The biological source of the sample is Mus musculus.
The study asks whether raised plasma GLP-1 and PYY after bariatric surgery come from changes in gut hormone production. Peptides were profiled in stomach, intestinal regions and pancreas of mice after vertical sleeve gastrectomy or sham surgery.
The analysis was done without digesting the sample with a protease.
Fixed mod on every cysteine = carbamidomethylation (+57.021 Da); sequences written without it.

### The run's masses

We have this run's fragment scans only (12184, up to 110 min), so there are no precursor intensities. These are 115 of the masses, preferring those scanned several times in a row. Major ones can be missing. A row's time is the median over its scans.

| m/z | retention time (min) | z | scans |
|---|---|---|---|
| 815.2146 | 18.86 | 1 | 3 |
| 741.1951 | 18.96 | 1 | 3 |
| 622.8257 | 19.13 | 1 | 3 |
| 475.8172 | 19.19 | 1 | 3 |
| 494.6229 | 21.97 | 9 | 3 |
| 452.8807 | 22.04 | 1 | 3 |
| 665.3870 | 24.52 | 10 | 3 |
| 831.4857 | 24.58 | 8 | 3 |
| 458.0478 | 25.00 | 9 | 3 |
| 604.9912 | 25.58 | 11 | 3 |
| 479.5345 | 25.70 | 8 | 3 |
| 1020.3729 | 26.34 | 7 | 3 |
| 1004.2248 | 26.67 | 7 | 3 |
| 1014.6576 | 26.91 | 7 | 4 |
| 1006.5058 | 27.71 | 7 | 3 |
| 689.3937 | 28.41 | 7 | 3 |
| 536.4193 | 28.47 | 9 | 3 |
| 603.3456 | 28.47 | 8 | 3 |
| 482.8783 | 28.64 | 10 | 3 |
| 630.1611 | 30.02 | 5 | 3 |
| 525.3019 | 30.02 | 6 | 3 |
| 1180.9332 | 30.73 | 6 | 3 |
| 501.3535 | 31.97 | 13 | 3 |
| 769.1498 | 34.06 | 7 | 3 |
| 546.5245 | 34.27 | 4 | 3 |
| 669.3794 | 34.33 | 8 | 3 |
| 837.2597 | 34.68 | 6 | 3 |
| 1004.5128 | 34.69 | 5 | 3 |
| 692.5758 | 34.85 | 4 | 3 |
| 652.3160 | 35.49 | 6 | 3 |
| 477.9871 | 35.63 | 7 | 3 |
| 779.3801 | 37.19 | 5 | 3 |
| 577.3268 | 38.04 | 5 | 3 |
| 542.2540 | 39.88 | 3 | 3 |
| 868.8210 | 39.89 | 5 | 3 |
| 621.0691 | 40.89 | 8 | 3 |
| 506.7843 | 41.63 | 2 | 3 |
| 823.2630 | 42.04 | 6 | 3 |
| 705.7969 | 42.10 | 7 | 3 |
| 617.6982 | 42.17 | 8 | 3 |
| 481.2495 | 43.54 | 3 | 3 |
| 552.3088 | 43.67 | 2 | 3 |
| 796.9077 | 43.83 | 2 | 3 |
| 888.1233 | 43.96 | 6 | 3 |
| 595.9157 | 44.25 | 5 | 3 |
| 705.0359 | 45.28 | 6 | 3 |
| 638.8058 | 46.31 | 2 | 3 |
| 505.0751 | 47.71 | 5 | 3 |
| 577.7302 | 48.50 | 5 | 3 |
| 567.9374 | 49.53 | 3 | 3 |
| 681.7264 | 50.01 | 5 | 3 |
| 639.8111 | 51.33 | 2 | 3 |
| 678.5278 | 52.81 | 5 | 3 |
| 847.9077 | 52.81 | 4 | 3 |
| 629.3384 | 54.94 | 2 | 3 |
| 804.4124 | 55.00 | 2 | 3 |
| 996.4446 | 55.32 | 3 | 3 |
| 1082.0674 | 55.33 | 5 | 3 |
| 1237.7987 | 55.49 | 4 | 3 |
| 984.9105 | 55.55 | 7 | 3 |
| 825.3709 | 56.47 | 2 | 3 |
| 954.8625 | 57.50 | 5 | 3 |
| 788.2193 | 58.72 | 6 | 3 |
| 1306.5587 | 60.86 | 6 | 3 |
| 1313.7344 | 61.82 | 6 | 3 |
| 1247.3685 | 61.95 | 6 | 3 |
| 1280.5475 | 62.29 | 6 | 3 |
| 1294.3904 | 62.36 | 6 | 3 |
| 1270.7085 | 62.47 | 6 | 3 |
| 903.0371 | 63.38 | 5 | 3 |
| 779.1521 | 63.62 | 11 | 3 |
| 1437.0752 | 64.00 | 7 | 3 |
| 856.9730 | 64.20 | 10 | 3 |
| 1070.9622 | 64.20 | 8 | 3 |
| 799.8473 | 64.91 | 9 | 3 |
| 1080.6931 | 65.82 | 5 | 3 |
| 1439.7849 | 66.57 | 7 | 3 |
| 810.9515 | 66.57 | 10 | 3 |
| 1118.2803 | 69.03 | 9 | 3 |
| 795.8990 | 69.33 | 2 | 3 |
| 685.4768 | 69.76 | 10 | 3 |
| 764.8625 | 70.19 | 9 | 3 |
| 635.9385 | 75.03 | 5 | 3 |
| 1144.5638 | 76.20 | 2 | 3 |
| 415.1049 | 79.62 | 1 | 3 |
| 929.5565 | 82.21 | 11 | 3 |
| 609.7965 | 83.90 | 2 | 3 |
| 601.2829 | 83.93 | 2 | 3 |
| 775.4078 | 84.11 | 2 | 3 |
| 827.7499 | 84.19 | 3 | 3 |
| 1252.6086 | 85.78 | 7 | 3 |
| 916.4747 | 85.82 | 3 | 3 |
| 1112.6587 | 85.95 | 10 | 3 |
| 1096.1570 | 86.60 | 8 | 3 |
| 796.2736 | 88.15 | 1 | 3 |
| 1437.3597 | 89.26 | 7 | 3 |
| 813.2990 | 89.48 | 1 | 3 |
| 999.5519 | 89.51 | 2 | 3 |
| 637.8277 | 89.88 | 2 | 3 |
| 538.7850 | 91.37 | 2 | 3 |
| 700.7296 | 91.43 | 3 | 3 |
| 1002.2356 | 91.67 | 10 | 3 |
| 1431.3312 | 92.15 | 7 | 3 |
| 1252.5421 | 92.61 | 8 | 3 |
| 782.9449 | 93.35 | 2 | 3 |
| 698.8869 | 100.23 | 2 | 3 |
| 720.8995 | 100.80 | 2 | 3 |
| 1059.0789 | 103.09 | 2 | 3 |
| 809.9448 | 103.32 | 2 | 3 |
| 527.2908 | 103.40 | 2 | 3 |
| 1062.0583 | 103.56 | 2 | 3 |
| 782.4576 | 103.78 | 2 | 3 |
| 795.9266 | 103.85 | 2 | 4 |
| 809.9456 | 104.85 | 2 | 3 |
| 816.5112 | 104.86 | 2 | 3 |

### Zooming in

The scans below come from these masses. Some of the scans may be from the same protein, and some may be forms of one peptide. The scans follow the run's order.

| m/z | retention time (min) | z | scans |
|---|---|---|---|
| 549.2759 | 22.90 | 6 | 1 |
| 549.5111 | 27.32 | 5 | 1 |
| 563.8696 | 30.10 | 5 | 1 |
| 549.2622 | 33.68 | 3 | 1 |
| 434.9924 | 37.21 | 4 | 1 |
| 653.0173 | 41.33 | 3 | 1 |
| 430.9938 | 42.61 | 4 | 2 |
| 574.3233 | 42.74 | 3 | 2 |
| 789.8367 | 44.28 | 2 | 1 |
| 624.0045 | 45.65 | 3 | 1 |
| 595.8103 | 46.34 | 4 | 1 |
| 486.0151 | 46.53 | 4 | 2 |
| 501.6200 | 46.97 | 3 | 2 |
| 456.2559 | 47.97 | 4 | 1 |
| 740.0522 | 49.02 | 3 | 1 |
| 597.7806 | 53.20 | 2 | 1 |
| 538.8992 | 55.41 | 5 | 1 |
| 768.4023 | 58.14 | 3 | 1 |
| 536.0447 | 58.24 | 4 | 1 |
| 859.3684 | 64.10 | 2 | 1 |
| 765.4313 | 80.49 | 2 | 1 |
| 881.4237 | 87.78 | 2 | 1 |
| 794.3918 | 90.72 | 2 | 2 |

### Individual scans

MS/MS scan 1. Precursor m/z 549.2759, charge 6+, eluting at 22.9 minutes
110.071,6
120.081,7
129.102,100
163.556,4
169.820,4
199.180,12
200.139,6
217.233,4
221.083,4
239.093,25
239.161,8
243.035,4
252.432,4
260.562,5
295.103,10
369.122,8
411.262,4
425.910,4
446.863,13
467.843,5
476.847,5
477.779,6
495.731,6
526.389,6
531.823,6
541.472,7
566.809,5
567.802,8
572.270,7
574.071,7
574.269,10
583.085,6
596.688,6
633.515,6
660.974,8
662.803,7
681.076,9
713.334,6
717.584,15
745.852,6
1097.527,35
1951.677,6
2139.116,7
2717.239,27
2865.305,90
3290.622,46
Leading candidate: no confident match

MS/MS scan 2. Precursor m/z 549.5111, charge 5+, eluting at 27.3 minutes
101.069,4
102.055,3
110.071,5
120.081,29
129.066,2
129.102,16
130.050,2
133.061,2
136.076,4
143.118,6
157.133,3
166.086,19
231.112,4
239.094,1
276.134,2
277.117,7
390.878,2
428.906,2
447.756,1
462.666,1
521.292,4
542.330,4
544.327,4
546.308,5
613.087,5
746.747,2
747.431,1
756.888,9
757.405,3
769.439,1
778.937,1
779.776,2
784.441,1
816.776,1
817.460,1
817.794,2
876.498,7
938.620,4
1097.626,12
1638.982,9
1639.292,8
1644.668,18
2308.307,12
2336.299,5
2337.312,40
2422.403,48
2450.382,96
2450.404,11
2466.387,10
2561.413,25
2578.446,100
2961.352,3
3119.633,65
Leading candidate: AIKRCKHFELGGDKKRKGQVIQF
Est. probability: 90%
Not ruled out: -
Annotation:
| m/z | ion |
|---|---|
| 2578.446 | b22 |
| 2450.382 | b21 |
| 2422.403 | a21 |
| 2337.312 | b20 |
| 120.081 | imm(F) |
| 2561.413 | b22-NH3 |
| 166.086 | y1 |
| 756.888 | b13^2 |
| 277.117 | y2-NH3 |
| 876.498 | b7-H2O |
| 110.071 | imm(H) |
| 101.069 | imm(Q) |
| 521.292 | b8^2 |
| 102.055 | imm(E) |
| 157.133 | a2 |
| 817.794 | b21^3 iso1 |
| 276.134 | y2-H2O |
| 779.776 | b20^3 |
| 746.747 | b19^3 |
| 390.878 | b9^3 |
| 778.937 | y14-NH3^2 |
| 447.756 | b7^2 |
| 817.460 | b21^3 |

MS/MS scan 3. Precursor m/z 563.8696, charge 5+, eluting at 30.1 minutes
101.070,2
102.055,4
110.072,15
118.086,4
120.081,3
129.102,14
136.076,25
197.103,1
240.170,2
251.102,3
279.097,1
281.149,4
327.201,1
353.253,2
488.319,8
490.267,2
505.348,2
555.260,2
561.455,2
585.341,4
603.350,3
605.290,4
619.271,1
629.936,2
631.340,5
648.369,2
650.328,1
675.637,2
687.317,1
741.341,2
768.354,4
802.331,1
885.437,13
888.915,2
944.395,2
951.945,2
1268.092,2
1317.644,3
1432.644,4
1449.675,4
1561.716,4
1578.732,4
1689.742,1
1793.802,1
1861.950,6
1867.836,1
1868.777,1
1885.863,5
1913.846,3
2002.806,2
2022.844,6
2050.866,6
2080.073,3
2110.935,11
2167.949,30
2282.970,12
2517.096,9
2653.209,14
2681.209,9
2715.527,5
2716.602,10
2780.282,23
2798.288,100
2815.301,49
Leading candidate: KKIYDGGARTEDDEQSHPTKYDYV
Est. probability: 99%
Not ruled out: -
Annotation:
| m/z | ion |
|---|---|
| 2815.301 | prec |
| 2167.949 | y19 |
| 136.076 | imm(Y) |
| 110.072 | imm(H) |
| 129.102 | b2^2 |
| 885.437 | y7 |
| 2282.970 | y20 |
| 2110.935 | y18 |
| 2681.209 | b23-NH3 |
| 631.340 | b5-NH3 |
| 768.354 | internal-PTKYDY |
| 118.086 | y1 |
| 281.149 | y2 |
| 1578.732 | b14 |
| 1561.716 | b14-NH3 |
| 1449.675 | b13 |
| 605.290 | internal-PTKYD |
| 1432.644 | b13-NH3 |
| 102.055 | imm(E) |
| 1913.846 | b17-NH3 |
| 1317.644 | b12-NH3 |
| 240.170 | b2-NH3 |
| 101.070 | imm(Q) |
| 648.369 | b5 |
| 353.253 | b3-NH3 |
| 741.341 | y12^2 |
| 1268.092 | b22^2 |
| 555.260 | y9^2 |
| 888.915 | b16-NH3^2 |
| 490.267 | internal-PTKY |
| 1689.742 | b15-NH3 |
| 1793.802 | b16 |
| 327.201 | internal-PTK |

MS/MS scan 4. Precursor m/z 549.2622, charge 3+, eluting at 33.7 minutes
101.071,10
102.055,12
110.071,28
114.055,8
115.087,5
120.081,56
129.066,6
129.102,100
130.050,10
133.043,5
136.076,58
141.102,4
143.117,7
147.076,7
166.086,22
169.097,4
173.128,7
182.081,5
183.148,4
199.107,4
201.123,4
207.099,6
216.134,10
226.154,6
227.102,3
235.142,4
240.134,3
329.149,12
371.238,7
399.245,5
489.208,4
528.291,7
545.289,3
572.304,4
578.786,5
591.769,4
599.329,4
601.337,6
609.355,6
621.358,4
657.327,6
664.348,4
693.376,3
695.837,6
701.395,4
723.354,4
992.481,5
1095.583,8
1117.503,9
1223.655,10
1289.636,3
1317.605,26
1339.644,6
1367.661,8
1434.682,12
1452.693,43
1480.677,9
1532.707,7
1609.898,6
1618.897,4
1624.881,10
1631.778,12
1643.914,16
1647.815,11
Leading candidate: [Acetyl]-ASKCPKCDKTVYF
Est. probability: 99%
Not ruled out: -
Annotation:
| m/z | ion |
|---|---|
| 136.076 | imm(Y) |
| 120.081 | imm(F) |
| 1452.693 | a12 |
| 1317.605 | b11 |
| 166.086 | y1 |
| 329.149 | y2 |
| 1480.677 | b12 |
| 1117.503 | b9 |
| 114.055 | b1 |
| 1532.707 | y12 |
| 133.043 | imm(C(cam)) |
| 489.208 | b4 |
| 723.354 | y11^2 |

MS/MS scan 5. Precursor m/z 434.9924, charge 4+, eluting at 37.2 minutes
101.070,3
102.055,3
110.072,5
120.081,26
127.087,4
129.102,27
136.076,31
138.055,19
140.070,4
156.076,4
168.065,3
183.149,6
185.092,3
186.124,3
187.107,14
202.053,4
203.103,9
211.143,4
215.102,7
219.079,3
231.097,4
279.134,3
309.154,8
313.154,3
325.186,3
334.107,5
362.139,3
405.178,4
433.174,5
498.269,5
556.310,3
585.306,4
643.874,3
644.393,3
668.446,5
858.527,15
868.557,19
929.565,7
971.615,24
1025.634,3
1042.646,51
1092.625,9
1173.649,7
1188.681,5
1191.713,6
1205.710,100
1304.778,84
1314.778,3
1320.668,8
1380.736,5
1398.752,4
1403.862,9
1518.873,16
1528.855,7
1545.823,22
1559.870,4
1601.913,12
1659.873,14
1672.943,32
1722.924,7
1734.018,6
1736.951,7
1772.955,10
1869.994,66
Leading candidate: AM[Oxidation]DVVYALKRQGRTL
Est. probability: 99%
Not ruled out: -
Annotation:
| m/z | ion |
|---|---|
| 1205.710 | y10 |
| 1304.778 | y11 |
| 1042.646 | y9 |
| 136.076 | imm(Y) |
| 971.615 | y8 |
| 1518.873 | y13 |
| 858.527 | y7 |
| 187.107 | internal-DV-CO |
| 1601.913 | y14-CH4SO |
| 1736.951 | prec |
| 215.102 | internal-DV |
| 1188.681 | y10-NH3 |
| 433.174 | b4 |
| 334.107 | b3 |
| 405.178 | a4 |
| 186.124 | y3-H2O^2 |
| 219.079 | b2 |
| 101.070 | imm(Q) |
| 362.139 | internal-M[Oxidation]DV |

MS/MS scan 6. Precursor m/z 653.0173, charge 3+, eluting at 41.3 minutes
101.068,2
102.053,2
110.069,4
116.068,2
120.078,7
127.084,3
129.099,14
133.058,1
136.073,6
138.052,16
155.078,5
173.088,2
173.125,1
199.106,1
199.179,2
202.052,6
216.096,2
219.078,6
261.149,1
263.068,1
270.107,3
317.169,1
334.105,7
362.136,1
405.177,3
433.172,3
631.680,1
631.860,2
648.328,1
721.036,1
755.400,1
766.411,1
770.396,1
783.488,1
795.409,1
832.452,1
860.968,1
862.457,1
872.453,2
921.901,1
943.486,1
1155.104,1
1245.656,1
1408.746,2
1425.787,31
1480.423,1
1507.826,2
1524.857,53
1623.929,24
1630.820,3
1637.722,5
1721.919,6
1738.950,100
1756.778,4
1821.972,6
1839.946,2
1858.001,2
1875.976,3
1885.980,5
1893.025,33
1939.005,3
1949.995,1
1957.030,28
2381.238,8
Compared with scan 5, the neutral mass is about 220.09 Da heavier. Recurring here: that scan's b2, b3 and b4. Shifted by that mass: scan 5's y10 to 1425.787 (y12 here), y11 to 1524.857 (y13 here), y13 to 1738.950 (y15 here).
Leading candidate: AM[Oxidation]DVVYALKRQGRTLYG
Est. probability: 90%
Not ruled out: -
Annotation:
| m/z | ion |
|---|---|
| 1738.950 | y15 |
| 1524.857 | y13 |
| 1425.787 | y12 |
| 1957.030 | prec |
| 1623.929 | y14 |
| 334.105 | b3 |
| 136.073 | imm(Y) |
| 219.078 | b2 |
| 1721.919 | y15-NH3 |
| 1885.980 | y16 |
| 433.172 | b4 |
| 405.177 | a4 |
| 270.107 | b3-CH4SO |
| 631.860 | y11^2 |
| 1507.826 | y13-NH3 |
| 362.136 | internal-M[Oxidation]DV |
| 263.068 | internal-M[Oxidation]D |
| 631.680 | prec-CH4SO^3 |
| 860.968 | y15-H2O^2 |

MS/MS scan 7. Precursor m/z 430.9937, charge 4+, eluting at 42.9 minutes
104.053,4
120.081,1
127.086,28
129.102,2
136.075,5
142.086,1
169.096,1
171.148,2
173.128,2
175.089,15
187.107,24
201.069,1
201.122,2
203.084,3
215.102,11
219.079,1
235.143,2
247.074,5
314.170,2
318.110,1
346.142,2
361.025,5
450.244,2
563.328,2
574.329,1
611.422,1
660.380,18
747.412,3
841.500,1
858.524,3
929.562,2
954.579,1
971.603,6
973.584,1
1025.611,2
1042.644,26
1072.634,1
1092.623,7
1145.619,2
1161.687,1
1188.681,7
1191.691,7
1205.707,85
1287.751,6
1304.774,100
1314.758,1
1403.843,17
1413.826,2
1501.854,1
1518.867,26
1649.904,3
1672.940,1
Compared with scan 5, the neutral mass is about 15.99 Da lighter. The peaks in common include scan 5's y7, y8, y9, y10, y11 and y13. Shifted by that mass: scan 5's b2 to 203.084, b3 to 318.110.
Leading candidate: AMDVVYALKRQGRTL
Est. probability: 99%
Not ruled out: -
Annotation:
| m/z | ion |
|---|---|
| 1304.774 | y11 |
| 1205.707 | y10 |
| 1518.867 | y13 |
| 1042.644 | y9 |
| 187.107 | internal-DV-CO |
| 1403.843 | y12 |
| 175.089 | a2 |
| 215.102 | internal-DV |
| 1188.681 | y10-NH3 |
| 971.603 | y8 |
| 1287.751 | y11-NH3 |
| 136.075 | imm(Y) |
| 247.074 | internal-MD |
| 104.053 | imm(M) |
| 858.524 | y7 |
| 203.084 | b2 |
| 1649.904 | y14 |
| 1025.611 | y9-NH3 |
| 314.170 | internal-DVV |
| 346.142 | internal-MDV |
| 318.110 | b3 |
| 1501.854 | y13-NH3 |
| 954.579 | y8-NH3 |
| 219.079 | internal-MD-CO |
| 841.500 | y7-NH3 |
| 574.329 | y5 |

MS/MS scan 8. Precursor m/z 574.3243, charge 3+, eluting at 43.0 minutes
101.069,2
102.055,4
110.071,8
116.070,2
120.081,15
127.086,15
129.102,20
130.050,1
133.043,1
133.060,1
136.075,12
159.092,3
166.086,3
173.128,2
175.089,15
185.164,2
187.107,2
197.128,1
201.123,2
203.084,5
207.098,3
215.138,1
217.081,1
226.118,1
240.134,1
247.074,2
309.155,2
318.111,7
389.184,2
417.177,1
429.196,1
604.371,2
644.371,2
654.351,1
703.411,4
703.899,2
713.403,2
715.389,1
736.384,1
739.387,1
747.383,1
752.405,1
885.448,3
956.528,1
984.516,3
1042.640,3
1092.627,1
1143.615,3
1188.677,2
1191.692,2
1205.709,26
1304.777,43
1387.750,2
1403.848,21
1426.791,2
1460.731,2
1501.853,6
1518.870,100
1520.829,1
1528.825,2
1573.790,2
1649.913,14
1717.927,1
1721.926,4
The same neutral mass as scan 7, at another charge and at about the same time. Recurring here: that scan's b2, b3, y9, y10, y11, y12, y13 and y14.
Leading candidate: AMDVVYALKRQGRTL
Est. probability: 90%
Not ruled out: -
Annotation:
| m/z | ion |
|---|---|
| 1518.870 | y13 |
| 1304.777 | y11 |
| 1205.709 | y10 |
| 1403.848 | y12 |
| 175.089 | a2 |
| 1649.913 | y14 |
| 136.075 | imm(Y) |
| 318.111 | b3 |
| 1501.853 | y13-NH3 |
| 203.084 | b2 |
| 1042.640 | y9 |
| 713.403 | y6-NH3 |
| 644.371 | y11-NH3^2 |
| 247.074 | internal-MD |
| 389.184 | a4 |
| 1188.677 | y10-NH3 |
| 215.138 | y2-H2O |
| 417.177 | b4 |

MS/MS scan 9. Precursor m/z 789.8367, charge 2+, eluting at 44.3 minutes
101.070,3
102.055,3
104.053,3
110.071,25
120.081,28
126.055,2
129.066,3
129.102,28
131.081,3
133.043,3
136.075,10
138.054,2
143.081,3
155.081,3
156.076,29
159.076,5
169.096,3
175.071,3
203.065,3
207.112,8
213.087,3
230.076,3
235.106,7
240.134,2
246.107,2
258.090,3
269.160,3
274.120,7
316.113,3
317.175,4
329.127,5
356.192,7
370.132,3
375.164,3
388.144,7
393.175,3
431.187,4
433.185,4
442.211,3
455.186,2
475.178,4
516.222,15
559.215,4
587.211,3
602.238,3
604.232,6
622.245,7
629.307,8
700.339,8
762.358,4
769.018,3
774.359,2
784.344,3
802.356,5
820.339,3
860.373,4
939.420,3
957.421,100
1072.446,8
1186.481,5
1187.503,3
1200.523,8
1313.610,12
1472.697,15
Leading candidate: FSGTNDPCALCSLH
Est. probability: 99%
Not ruled out: -
Annotation:
| m/z | ion |
|---|---|
| 957.421 | y8 |
| 156.076 | y1 |
| 120.081 | imm(F) |
| 110.071 | imm(H) |
| 516.222 | y4 |
| 1072.446 | y9 |
| 700.339 | y6 |
| 207.112 | a2 |
| 629.307 | y5 |
| 274.120 | b3-H2O |
| 356.192 | y3 |
| 388.144 | internal-GTND |
| 622.245 | b6 |
| 235.106 | b2 |
| 604.232 | b6-H2O |
| 159.076 | internal-GT |
| 329.127 | internal-PCA |
| 860.373 | y7 |
| 375.164 | b4-H2O |
| 269.160 | y2 |
| 442.211 | internal-PCAL |
| 230.076 | internal-ND |
| 258.090 | internal-PC |
| 602.238 | internal-PCALC |
| 393.175 | b4 |
| 939.420 | y8-H2O |
| 133.043 | imm(C(cam)) |
| 213.087 | internal-DP |
| 131.081 | internal-GT-CO |
| 246.107 | internal-SGT |

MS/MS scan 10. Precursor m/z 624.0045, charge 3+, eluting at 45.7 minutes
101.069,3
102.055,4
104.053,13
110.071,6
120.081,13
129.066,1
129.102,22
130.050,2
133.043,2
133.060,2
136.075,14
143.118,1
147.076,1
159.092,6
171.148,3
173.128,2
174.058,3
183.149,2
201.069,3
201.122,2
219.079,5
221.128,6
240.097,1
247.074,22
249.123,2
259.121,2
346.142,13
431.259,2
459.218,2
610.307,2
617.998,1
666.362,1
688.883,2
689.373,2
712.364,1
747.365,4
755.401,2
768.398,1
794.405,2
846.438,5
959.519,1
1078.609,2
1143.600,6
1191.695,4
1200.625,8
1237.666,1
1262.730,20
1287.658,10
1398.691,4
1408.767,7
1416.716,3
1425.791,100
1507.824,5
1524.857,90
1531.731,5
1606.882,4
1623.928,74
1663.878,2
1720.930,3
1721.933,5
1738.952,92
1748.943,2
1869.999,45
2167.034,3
Compared with scan 6, the neutral mass is about 87.04 Da lighter. The peaks in common include that scan's y12, y13, y14 and y15. Moved by the same mass: that scan's b3 to 247.074 (b2 here), b4 to 346.142 (b3 here).
Leading candidate: MDVVYALKRQGRTLYG
Est. probability: 99%
Not ruled out: -
Annotation:
| m/z | ion |
|---|---|
| 1425.791 | y12 |
| 1738.952 | y15 |
| 1524.857 | y13 |
| 1623.928 | y14 |
| 1869.999 | prec |
| 247.074 | b2 |
| 1262.730 | y11 |
| 136.075 | imm(Y) |
| 346.142 | b3 |
| 104.053 | imm(M) |
| 1408.767 | y12-NH3 |
| 219.079 | a2 |
| 1721.933 | y15-NH3 |
| 1507.824 | y13-NH3 |
| 1191.695 | y10 |
| 101.069 | imm(Q) |
| 1720.930 | y15-H2O |
| 1078.609 | y9 |
| 617.998 | prec-H2O^3 |

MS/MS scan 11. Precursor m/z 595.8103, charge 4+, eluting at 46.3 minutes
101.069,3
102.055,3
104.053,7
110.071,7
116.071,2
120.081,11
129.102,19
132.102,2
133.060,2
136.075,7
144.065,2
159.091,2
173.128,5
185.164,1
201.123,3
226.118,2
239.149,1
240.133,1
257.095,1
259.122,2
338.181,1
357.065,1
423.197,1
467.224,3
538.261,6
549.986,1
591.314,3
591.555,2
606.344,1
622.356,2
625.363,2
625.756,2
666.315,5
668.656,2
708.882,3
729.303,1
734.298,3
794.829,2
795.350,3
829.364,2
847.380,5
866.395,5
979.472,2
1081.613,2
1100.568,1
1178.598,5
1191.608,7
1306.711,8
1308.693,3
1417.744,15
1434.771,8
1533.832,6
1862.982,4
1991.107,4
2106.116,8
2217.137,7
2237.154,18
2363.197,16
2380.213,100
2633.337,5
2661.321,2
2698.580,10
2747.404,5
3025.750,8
Leading candidate: [Acetyl]-TMDKSELVQKAKLAEQAERY
Est. probability: 99%
Not ruled out: -
Annotation:
| m/z | ion |
|---|---|
| 2380.213 | prec |
| 2237.154 | y19 |
| 1417.744 | y12-NH3 |
| 1434.771 | y12 |
| 1306.711 | y11 |
| 2106.116 | y18 |
| 136.075 | imm(Y) |
| 104.053 | imm(M) |
| 538.261 | y4 |
| 1533.832 | y13 |
| 666.315 | y5 |
| 1178.598 | y10 |
| 847.380 | b7 |
| 866.395 | y7 |
| 1991.107 | y17 |
| 1862.982 | y16 |
| 734.298 | b6 |
| 102.055 | imm(E) |
| 591.314 | prec-H2O^4 |
| 101.069 | imm(Q) |
| 467.224 | y3 |
| 795.350 | y6 |
| 708.882 | y12-H2O^2 |
| 116.071 | a1 |
| 591.555 | prec-NH3^4 |
| 829.364 | b7-H2O |
| 144.065 | b1 |
| 979.472 | y8 |
| 338.181 | y2 |
| 257.095 | b2-H2O |

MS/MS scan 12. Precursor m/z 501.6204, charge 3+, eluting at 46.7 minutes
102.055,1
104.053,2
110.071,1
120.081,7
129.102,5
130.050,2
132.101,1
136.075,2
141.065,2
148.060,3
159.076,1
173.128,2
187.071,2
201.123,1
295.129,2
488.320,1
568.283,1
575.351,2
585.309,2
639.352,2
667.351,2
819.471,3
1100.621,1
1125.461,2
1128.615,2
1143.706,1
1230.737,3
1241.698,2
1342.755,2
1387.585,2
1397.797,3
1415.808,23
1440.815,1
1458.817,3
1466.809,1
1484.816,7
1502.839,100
Leading candidate: [Acetyl]-TERRVPFSLLRS
Est. probability: 99%
Not ruled out: -
Annotation:
| m/z | ion |
|---|---|
| 1502.839 | prec |
| 120.081 | imm(F) |
| 1397.797 | b11 |
| 1230.737 | y10 |
| 819.471 | y7 |
| 585.309 | b4 |
| 575.351 | y5 |
| 1128.615 | b9 |
| 667.351 | b5-NH3 |
| 1241.698 | b10 |
| 1342.755 | y11-NH3 |
| 568.283 | b4-NH3 |
| 102.055 | imm(E) |
| 1100.621 | a9 |
| 488.320 | y4 |

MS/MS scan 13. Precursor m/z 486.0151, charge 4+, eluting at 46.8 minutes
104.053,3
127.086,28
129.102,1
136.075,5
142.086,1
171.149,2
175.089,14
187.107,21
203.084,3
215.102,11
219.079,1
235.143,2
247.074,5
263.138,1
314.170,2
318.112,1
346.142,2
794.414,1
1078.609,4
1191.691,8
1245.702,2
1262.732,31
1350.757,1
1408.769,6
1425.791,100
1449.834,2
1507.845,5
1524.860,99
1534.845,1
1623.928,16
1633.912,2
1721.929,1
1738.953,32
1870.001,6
Against scan 6, the neutral mass is about 16.00 Da lighter. Shared peaks include that scan's y12, y13, y14 and y15. Shifted by that mass: that scan's b2 to 203.084, b3 to 318.112, y16 to 1870.001.
Leading candidate: AMDVVYALKRQGRTLYG
Est. probability: 99%
Not ruled out: -
Annotation:
| m/z | ion |
|---|---|
| 1425.791 | y12 |
| 1524.860 | y13 |
| 1738.953 | y15 |
| 1262.732 | y11 |
| 187.107 | internal-DV-CO |
| 1623.928 | y14 |
| 175.089 | a2 |
| 215.102 | internal-DV |
| 1191.691 | y10 |
| 1408.769 | y12-NH3 |
| 1870.001 | y16 |
| 136.075 | imm(Y) |
| 1507.845 | y13-NH3 |
| 247.074 | internal-MD |
| 1078.609 | y9 |
| 104.053 | imm(M) |
| 203.084 | b2 |
| 314.170 | internal-DVV |
| 346.142 | internal-MDV |
| 235.143 | internal-VY-CO |
| 1245.702 | y11-NH3 |
| 318.112 | b3 |
| 219.079 | internal-MD-CO |
| 263.138 | internal-VY |
| 794.414 | y7 |
| 1721.929 | y15-NH3 |

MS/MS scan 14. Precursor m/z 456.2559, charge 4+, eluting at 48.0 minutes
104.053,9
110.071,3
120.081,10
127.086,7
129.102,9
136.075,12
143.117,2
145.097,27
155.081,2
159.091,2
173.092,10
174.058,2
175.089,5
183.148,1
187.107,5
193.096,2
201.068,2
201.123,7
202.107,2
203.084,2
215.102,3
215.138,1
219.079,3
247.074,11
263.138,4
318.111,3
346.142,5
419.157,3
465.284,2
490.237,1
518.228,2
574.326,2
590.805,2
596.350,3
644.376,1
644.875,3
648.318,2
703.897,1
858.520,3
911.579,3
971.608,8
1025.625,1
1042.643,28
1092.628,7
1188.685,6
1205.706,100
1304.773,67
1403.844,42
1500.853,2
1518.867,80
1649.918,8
Against scan 8, this peptide measures about 101.04 Da heavier. Recurring here: scan 8's y9, y10, y11, y12, y13 and y14. Moved by the same mass: scan 8's b3 to 419.157 (b4 here), b4 to 518.228 (b5 here).
Leading candidate: TAMDVVYALKRQGRTL
Est. probability: 99%
Not ruled out: -
Annotation:
| m/z | ion |
|---|---|
| 1205.706 | y10 |
| 1518.867 | y13 |
| 1304.773 | y11 |
| 1403.844 | y12 |
| 1042.643 | y9 |
| 145.097 | a2 |
| 136.075 | imm(Y) |
| 247.074 | internal-MD |
| 173.092 | b2 |
| 104.053 | imm(M) |
| 1649.918 | y14 |
| 971.608 | y8 |
| 1188.685 | y10-NH3 |
| 187.107 | internal-DV-CO |
| 175.089 | internal-AM-CO |
| 346.142 | internal-MDV |
| 263.138 | internal-VY |
| 419.157 | b4 |
| 215.102 | internal-DV |
| 318.111 | internal-AMD |
| 219.079 | internal-MD-CO |
| 858.520 | y7 |
| 518.228 | b5 |
| 574.326 | y5 |
| 1500.853 | y13-H2O |
| 155.081 | b2-H2O |
| 203.084 | internal-AM |
| 644.376 | y11-NH3^2 |
| 215.138 | y2-H2O |
| 1025.625 | y9-NH3 |

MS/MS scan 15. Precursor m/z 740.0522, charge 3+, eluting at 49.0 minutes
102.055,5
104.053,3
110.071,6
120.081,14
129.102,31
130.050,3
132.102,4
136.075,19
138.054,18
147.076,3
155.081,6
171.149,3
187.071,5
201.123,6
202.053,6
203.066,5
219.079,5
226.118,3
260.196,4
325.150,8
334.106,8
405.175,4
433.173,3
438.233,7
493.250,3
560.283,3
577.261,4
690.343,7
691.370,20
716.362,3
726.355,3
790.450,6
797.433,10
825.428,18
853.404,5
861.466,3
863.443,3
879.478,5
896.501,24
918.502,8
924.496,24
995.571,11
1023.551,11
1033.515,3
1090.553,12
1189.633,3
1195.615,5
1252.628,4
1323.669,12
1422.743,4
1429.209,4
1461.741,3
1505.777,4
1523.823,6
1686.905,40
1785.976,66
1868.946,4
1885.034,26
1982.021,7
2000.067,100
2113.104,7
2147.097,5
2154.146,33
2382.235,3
Relative to scan 6, the neutral mass is about 261.10 Da heavier. Recurring here: scan 6's b2, b3 and b4. Shifted by that mass: that scan's y12 to 1686.905 (y15 here), y13 to 1785.976 (y16 here), y14 to 1885.034 (y17 here), y15 to 2000.067 (y18 here), y16 to 2147.097 (y19 here).
Leading candidate: AM[Oxidation]DVVYALKRQGRTLYGFGG
Est. probability: 90%
Not ruled out: -
Annotation:
| m/z | ion |
|---|---|
| 2000.067 | y18 |
| 1785.976 | y16 |
| 1686.905 | y15 |
| 1885.034 | y17 |
| 136.075 | imm(Y) |
| 120.081 | imm(F) |
| 334.106 | b3 |
| 1523.823 | y14 |
| 155.081 | b2-CH4SO |
| 219.079 | b2 |
| 2147.097 | y19 |
| 104.053 | imm(M) |
| 433.173 | b4 |

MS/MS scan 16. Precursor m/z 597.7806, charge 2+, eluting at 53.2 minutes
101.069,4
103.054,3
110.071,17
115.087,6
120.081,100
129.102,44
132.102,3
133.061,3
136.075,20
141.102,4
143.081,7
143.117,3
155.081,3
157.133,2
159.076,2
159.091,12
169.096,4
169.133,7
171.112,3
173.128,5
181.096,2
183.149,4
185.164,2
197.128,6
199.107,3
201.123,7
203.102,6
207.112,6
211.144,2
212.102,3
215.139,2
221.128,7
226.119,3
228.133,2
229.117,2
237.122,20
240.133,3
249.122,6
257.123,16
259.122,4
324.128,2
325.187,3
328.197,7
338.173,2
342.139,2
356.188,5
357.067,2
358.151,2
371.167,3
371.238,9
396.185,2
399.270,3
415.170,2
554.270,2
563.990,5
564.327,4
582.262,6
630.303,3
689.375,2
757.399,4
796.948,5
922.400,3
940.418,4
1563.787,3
Leading candidate: AANVGWNGSTFA
Est. probability: 90%
Not ruled out: -
Annotation:
| m/z | ion |
|---|---|
| 120.081 | imm(F) |
| 237.122 | y2 |
| 257.123 | b3 |
| 159.091 | imm(W) |
| 328.197 | a4 |
| 143.081 | b2 |
| 221.128 | internal-TF-CO |
| 249.122 | internal-TF |
| 115.087 | a2 |
| 582.262 | b6-NH3 |
| 356.188 | b4 |
| 940.418 | b10-H2O |
| 415.170 | internal-GWNG |
| 358.151 | internal-GWN |
| 338.173 | y3 |
| 396.185 | b5-NH3 |

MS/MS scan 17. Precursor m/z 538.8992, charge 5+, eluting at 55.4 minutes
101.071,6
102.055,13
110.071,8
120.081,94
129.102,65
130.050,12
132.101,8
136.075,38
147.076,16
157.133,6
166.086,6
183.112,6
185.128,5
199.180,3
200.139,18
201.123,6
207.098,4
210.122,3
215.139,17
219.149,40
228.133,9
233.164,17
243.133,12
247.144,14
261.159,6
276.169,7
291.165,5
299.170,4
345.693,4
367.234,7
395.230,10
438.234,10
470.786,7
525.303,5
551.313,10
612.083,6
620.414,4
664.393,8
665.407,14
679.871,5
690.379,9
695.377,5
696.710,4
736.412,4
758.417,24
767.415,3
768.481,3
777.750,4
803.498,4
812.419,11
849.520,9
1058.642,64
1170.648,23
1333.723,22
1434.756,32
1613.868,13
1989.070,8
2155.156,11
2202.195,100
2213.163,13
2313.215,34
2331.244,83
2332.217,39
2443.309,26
Leading candidate: VFLENVIRDAVTYTEHAKRKTVT
Est. probability: 99%
Not ruled out: -
Annotation:
| m/z | ion |
|---|---|
| 2202.195 | y19 |
| 120.081 | imm(F) |
| 2331.244 | y20 |
| 219.149 | a2 |
| 136.075 | imm(Y) |
| 2313.215 | y20-H2O |
| 1434.756 | y12 |
| 758.417 | y13-H2O^2 |
| 1170.648 | y10 |
| 1333.723 | y11 |
| 200.139 | internal-AK |
| 215.139 | internal-LE-CO |
| 233.164 | internal-FL-CO |
| 247.144 | b2 |
| 102.055 | y1-H2O |
| 243.133 | internal-LE |
| 1989.070 | y17 |
| 110.071 | imm(H) |
| 470.786 | y8^2 |
| 201.123 | y2-H2O |
| 261.159 | internal-FL |
| 803.498 | y7 |
| 777.750 | y20^3 |
| 696.710 | y18^3 |
| 767.415 | y13^2 |

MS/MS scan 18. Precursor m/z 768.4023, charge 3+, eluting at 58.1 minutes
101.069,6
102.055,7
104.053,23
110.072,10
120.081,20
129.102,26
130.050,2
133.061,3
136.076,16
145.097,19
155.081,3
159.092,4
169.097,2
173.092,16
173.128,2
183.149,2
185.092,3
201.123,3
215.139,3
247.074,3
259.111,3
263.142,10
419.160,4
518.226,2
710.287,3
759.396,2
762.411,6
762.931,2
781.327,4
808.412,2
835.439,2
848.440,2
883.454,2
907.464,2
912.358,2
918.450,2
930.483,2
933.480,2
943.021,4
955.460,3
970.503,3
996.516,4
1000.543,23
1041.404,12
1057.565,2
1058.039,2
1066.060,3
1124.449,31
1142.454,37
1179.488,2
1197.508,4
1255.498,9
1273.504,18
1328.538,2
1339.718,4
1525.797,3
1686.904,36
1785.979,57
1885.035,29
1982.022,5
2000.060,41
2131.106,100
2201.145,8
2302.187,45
Compared with scan 14, this peptide measures about 481.19 Da heavier. Shared peaks include that scan's b2, b4 and b5. Moved by the same mass: scan 14's y7 to 1339.718 (y12 here), y10 to 1686.904 (y15 here), y11 to 1785.979 (y16 here), y12 to 1885.035 (y17 here), y13 to 2000.060 (y18 here).
Leading candidate: TAMDVVYALKRQGRTLYGFGG
Est. probability: 90%
Not ruled out: -
Annotation:
| m/z | ion |
|---|---|
| 2131.106 | y19 |
| 1785.979 | y16 |
| 2000.060 | y18 |
| 1686.904 | y15 |
| 1885.035 | y17 |
| 104.053 | imm(M) |
| 1000.543 | y18^2 |
| 120.081 | imm(F) |
| 145.097 | a2 |
| 173.092 | b2 |
| 136.076 | imm(Y) |
| 101.069 | imm(Q) |
| 419.160 | b4 |
| 1339.718 | y12 |
| 943.021 | y17^2 |
| 1066.060 | y19^2 |
| 133.061 | y2 |
| 215.139 | internal-TL |
| 247.074 | internal-MD |
| 155.081 | b2-H2O |
| 518.226 | b5 |
| 835.439 | y15-NH3^2 |

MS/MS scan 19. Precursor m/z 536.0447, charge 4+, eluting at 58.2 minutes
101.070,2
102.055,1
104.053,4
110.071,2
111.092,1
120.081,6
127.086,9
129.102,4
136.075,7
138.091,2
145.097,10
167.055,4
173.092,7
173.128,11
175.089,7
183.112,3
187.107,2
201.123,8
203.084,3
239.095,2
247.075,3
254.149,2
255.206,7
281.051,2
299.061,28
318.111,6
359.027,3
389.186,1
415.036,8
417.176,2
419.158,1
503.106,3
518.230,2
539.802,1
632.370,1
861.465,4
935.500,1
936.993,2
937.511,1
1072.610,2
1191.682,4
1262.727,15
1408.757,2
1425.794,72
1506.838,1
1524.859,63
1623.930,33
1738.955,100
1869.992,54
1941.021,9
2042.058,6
Compared with scan 13, this peptide measures about 200.12 Da heavier. The peaks in common include scan 13's y10, y11, y12, y13, y14, y15 and y16. Moved by the same mass: that scan's b3 to 518.230 (b5 here).
Leading candidate: VTAMDVVYALKRQGRTLYG
Est. probability: 99%
Not ruled out: -
Annotation:
| m/z | ion |
|---|---|
| 1738.955 | y15 |
| 1425.794 | y12 |
| 1524.859 | y13 |
| 1869.992 | y16 |
| 1623.930 | y14 |
| 1262.727 | y11 |
| 173.128 | a2 |
| 145.097 | internal-TA-CO |
| 1941.021 | y17 |
| 201.123 | b2 |
| 175.089 | internal-AM-CO |
| 173.092 | internal-TA |
| 136.075 | imm(Y) |
| 318.111 | internal-AMD |
| 2042.058 | y18 |
| 104.053 | imm(M) |
| 861.465 | y15-NH3^2 |
| 1191.682 | y10 |
| 247.075 | internal-MD |
| 183.112 | b2-H2O |
| 203.084 | internal-AM |
| 1408.757 | y12-NH3 |
| 518.230 | b5 |
| 254.149 | b3-H2O |
| 417.176 | internal-AMDV |
| 101.070 | imm(Q) |
| 419.158 | internal-TAMD |
| 1506.838 | y13-H2O |
| 935.500 | y16^2 |
| 539.802 | y9^2 |

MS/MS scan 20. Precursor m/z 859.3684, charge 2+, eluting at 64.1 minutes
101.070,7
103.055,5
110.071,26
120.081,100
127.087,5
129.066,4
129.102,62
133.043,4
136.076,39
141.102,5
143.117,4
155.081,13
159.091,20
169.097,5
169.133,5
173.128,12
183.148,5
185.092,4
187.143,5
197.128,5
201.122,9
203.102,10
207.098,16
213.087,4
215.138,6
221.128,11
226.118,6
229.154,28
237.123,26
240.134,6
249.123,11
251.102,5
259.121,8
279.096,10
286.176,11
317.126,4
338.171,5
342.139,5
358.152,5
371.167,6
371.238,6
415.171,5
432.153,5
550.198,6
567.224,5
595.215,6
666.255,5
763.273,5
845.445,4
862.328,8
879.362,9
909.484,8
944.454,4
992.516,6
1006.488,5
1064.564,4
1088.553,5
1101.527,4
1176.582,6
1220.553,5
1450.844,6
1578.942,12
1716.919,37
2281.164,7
Against scan 16, the neutral mass is about 523.18 Da heavier. Shared peaks include scan 16's y2 and y3. Moved by the same mass: scan 16's b2 to 666.255 (b6 here), b4 to 879.362 (b8 here).
Leading candidate: YDMNAANVGWNGSTFA
Est. probability: 90%
Not ruled out: -
Annotation:
| m/z | ion |
|---|---|
| 120.081 | imm(F) |
| 136.076 | imm(Y) |
| 237.123 | y2 |
| 159.091 | imm(W) |
| 279.096 | b2 |
| 879.362 | b8 |
| 862.328 | b8-NH3 |
| 595.215 | b5 |
| 371.167 | internal-NAAN |
| 358.152 | internal-GWN |
| 666.255 | b6 |
| 432.153 | internal-DMNA |
| 415.171 | internal-GWNG |
| 763.273 | b7-NH3 |
| 567.224 | a5 |
| 251.102 | a2 |
| 338.171 | y3 |
| 317.126 | internal-MNA |

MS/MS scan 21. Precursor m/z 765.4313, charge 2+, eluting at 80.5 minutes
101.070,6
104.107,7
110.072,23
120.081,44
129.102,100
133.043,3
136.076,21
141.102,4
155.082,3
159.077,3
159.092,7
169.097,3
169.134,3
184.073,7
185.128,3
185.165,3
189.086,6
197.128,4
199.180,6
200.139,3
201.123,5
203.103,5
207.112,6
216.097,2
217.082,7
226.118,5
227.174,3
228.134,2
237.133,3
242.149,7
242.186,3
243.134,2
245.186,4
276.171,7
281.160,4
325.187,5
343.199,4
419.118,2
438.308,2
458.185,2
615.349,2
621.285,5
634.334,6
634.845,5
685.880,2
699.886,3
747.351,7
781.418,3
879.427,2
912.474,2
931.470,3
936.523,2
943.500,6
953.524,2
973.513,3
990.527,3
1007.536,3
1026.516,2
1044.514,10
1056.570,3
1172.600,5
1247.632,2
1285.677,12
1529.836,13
Leading candidate: [Acetyl]-AKTYDYLFKLLL
Est. probability: 99%
Not ruled out: -
Annotation:
| m/z | ion |
|---|---|
| 120.081 | imm(F) |
| 136.076 | imm(Y) |
| 1285.677 | b10 |
| 1044.514 | b8 |
| 242.149 | b2 |
| 634.334 | b10-H2O^2 |
| 1172.600 | b9 |
| 621.285 | b5 |
| 325.187 | b3-H2O |
| 245.186 | y2 |
| 343.199 | b3 |
| 227.174 | y2-H2O |
| 699.886 | b11^2 |
| 879.427 | b7-H2O |

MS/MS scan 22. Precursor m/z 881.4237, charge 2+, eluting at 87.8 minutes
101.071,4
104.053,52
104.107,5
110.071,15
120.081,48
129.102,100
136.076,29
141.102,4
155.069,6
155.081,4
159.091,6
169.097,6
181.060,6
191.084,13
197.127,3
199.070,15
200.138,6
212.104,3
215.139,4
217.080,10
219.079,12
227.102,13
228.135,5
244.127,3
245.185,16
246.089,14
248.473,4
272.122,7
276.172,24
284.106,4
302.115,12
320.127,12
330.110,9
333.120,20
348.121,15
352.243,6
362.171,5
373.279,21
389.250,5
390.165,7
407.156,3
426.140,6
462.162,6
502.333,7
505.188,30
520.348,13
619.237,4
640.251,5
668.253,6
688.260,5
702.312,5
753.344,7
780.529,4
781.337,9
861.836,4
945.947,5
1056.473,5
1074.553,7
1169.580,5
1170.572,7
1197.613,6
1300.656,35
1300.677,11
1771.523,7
Leading candidate: [Acetyl]-SSMNPEYDYLFKLL
Est. probability: 99%
Not ruled out: -
Annotation:
| m/z | ion |
|---|---|
| 104.053 | imm(M) |
| 120.081 | imm(F) |
| 505.188 | internal-PEYD |
| 136.076 | imm(Y) |
| 373.279 | y3 |
| 333.120 | internal-SMN |
| 245.185 | y2 |
| 199.070 | b2-H2O |
| 348.121 | b3 |
| 520.348 | y4 |
| 320.127 | a3 |
| 1300.677 | y10 |
| 217.080 | b2 |
| 781.337 | internal-PEYDYL |
| 330.110 | b3-H2O |
| 390.165 | internal-PEY |
| 502.333 | y4-H2O |
| 668.253 | internal-PEYDY |
| 462.162 | b4 |
| 389.250 | internal-LFK |
| 688.260 | b6 |

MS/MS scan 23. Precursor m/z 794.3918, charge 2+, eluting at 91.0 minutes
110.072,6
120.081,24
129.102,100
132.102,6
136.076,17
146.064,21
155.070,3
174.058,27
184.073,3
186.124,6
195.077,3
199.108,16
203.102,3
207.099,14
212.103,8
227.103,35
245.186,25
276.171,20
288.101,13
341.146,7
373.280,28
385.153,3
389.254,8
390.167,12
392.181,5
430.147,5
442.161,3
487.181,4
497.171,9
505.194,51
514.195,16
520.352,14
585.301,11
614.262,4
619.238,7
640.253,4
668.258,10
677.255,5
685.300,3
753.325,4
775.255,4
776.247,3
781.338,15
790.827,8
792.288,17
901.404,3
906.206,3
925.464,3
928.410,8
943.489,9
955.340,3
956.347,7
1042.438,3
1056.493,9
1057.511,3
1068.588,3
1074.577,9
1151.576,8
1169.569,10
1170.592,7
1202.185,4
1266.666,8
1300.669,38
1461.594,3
Against scan 22, this peptide measures about 174.06 Da lighter. Shared peaks include that scan's y2, y3, y4 and y10. Moved by the same mass: that scan's b3 to 174.058 (b1 here), b4 to 288.101 (b2 here), b6 to 514.195 (b4 here).
Leading candidate: [Acetyl]-MNPEYDYLFKLL
Est. probability: 99%
Not ruled out: -
Annotation:
| m/z | ion |
|---|---|
| 505.194 | internal-PEYD |
| 1300.669 | y10 |
| 373.280 | y3 |
| 174.058 | b1 |
| 245.186 | y2 |
| 120.081 | imm(F) |
| 146.064 | a1 |
| 792.288 | b6 |
| 136.076 | imm(Y) |
| 514.195 | b4 |
| 781.338 | internal-PEYDYL |
| 520.352 | y4 |
| 288.101 | b2 |
| 390.167 | internal-PEY |
| 668.258 | internal-PEYDY |
| 497.171 | b4-NH3 |
| 1074.577 | y8 |
| 389.254 | internal-LFK |
| 341.146 | internal-NPE |
| 132.102 | y1 |
| 392.181 | internal-DYL |
| 677.255 | b5 |
| 775.255 | b6-NH3 |
| 442.161 | internal-YDY |
| 955.340 | b7 |
| 385.153 | b3 |

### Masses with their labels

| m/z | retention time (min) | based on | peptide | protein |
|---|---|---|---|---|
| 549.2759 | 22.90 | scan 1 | unlabelled | - |
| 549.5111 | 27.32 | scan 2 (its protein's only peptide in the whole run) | AIKRCKHFELGGDKKRKGQVIQF | Rpl36a (rests on one peptide) |
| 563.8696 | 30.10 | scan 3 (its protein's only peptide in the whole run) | KKIYDGGARTEDDEQSHPTKYDYV | Cldn18 (rests on one peptide) |
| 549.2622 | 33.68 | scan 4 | [Acetyl]-ASKCPKCDKTVYF | Crip2 |
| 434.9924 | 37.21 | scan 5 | AM[Oxidation]DVVYALKRQGRTL | H4c1 |
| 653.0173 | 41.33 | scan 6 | AM[Oxidation]DVVYALKRQGRTLYG | H4c1 |
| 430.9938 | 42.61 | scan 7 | AMDVVYALKRQGRTL | H4c1 |
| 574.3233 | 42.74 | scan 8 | AMDVVYALKRQGRTL | H4c1 |
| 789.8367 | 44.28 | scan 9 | FSGTNDPCALCSLH | Mif |
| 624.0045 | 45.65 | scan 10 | MDVVYALKRQGRTLYG | H4c1 |
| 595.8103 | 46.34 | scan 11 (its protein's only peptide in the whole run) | [Acetyl]-TMDKSELVQKAKLAEQAERY | Ywhab (rests on one peptide) |
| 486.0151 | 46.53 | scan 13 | AMDVVYALKRQGRTLYG | H4c1 |
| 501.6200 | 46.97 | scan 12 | [Acetyl]-TERRVPFSLLRS | Hspb1 |
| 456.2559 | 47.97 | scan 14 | TAMDVVYALKRQGRTL | H4c1 |
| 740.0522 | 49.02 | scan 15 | AM[Oxidation]DVVYALKRQGRTLYGFGG | H4c1 |
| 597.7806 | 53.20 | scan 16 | AANVGWNGSTFA | Mif |
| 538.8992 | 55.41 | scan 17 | VFLENVIRDAVTYTEHAKRKTVT | H4c1 |
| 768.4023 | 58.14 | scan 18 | TAMDVVYALKRQGRTLYGFGG | H4c1 |
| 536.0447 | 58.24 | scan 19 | VTAMDVVYALKRQGRTLYG | H4c1 |
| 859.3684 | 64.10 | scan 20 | YDMNAANVGWNGSTFA | Mif |
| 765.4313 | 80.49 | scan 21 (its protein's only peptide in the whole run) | [Acetyl]-AKTYDYLFKLLL | Rab8a (or a close relative) (rests on one peptide) |
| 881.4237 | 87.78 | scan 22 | [Acetyl]-SSMNPEYDYLFKLL | Rab1a |
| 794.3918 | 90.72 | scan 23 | [Acetyl]-MNPEYDYLFKLL | Rab1a (or a close relative) |

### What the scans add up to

- Scans 5, 6, 7, 8, 10, 13, 14, 15, 17, 18 and 19: 8 peptides of Histone H4 (H4c1, P62806). These scans cover residues 61-103 of its 103 residues.
- Scans 9, 16 and 20: 3 peptides of Macrophage migration inhibitory factor (Mif, P34884). These scans cover residues 50-63 and 100-115 of its 115 residues.
- Scans 22 and 23: 2 peptides of Ras-related protein Rab-1A (Rab1a, P62821). These scans cover residues 2-15 of its 205 residues. 1 of the peptides could also come from a close relative.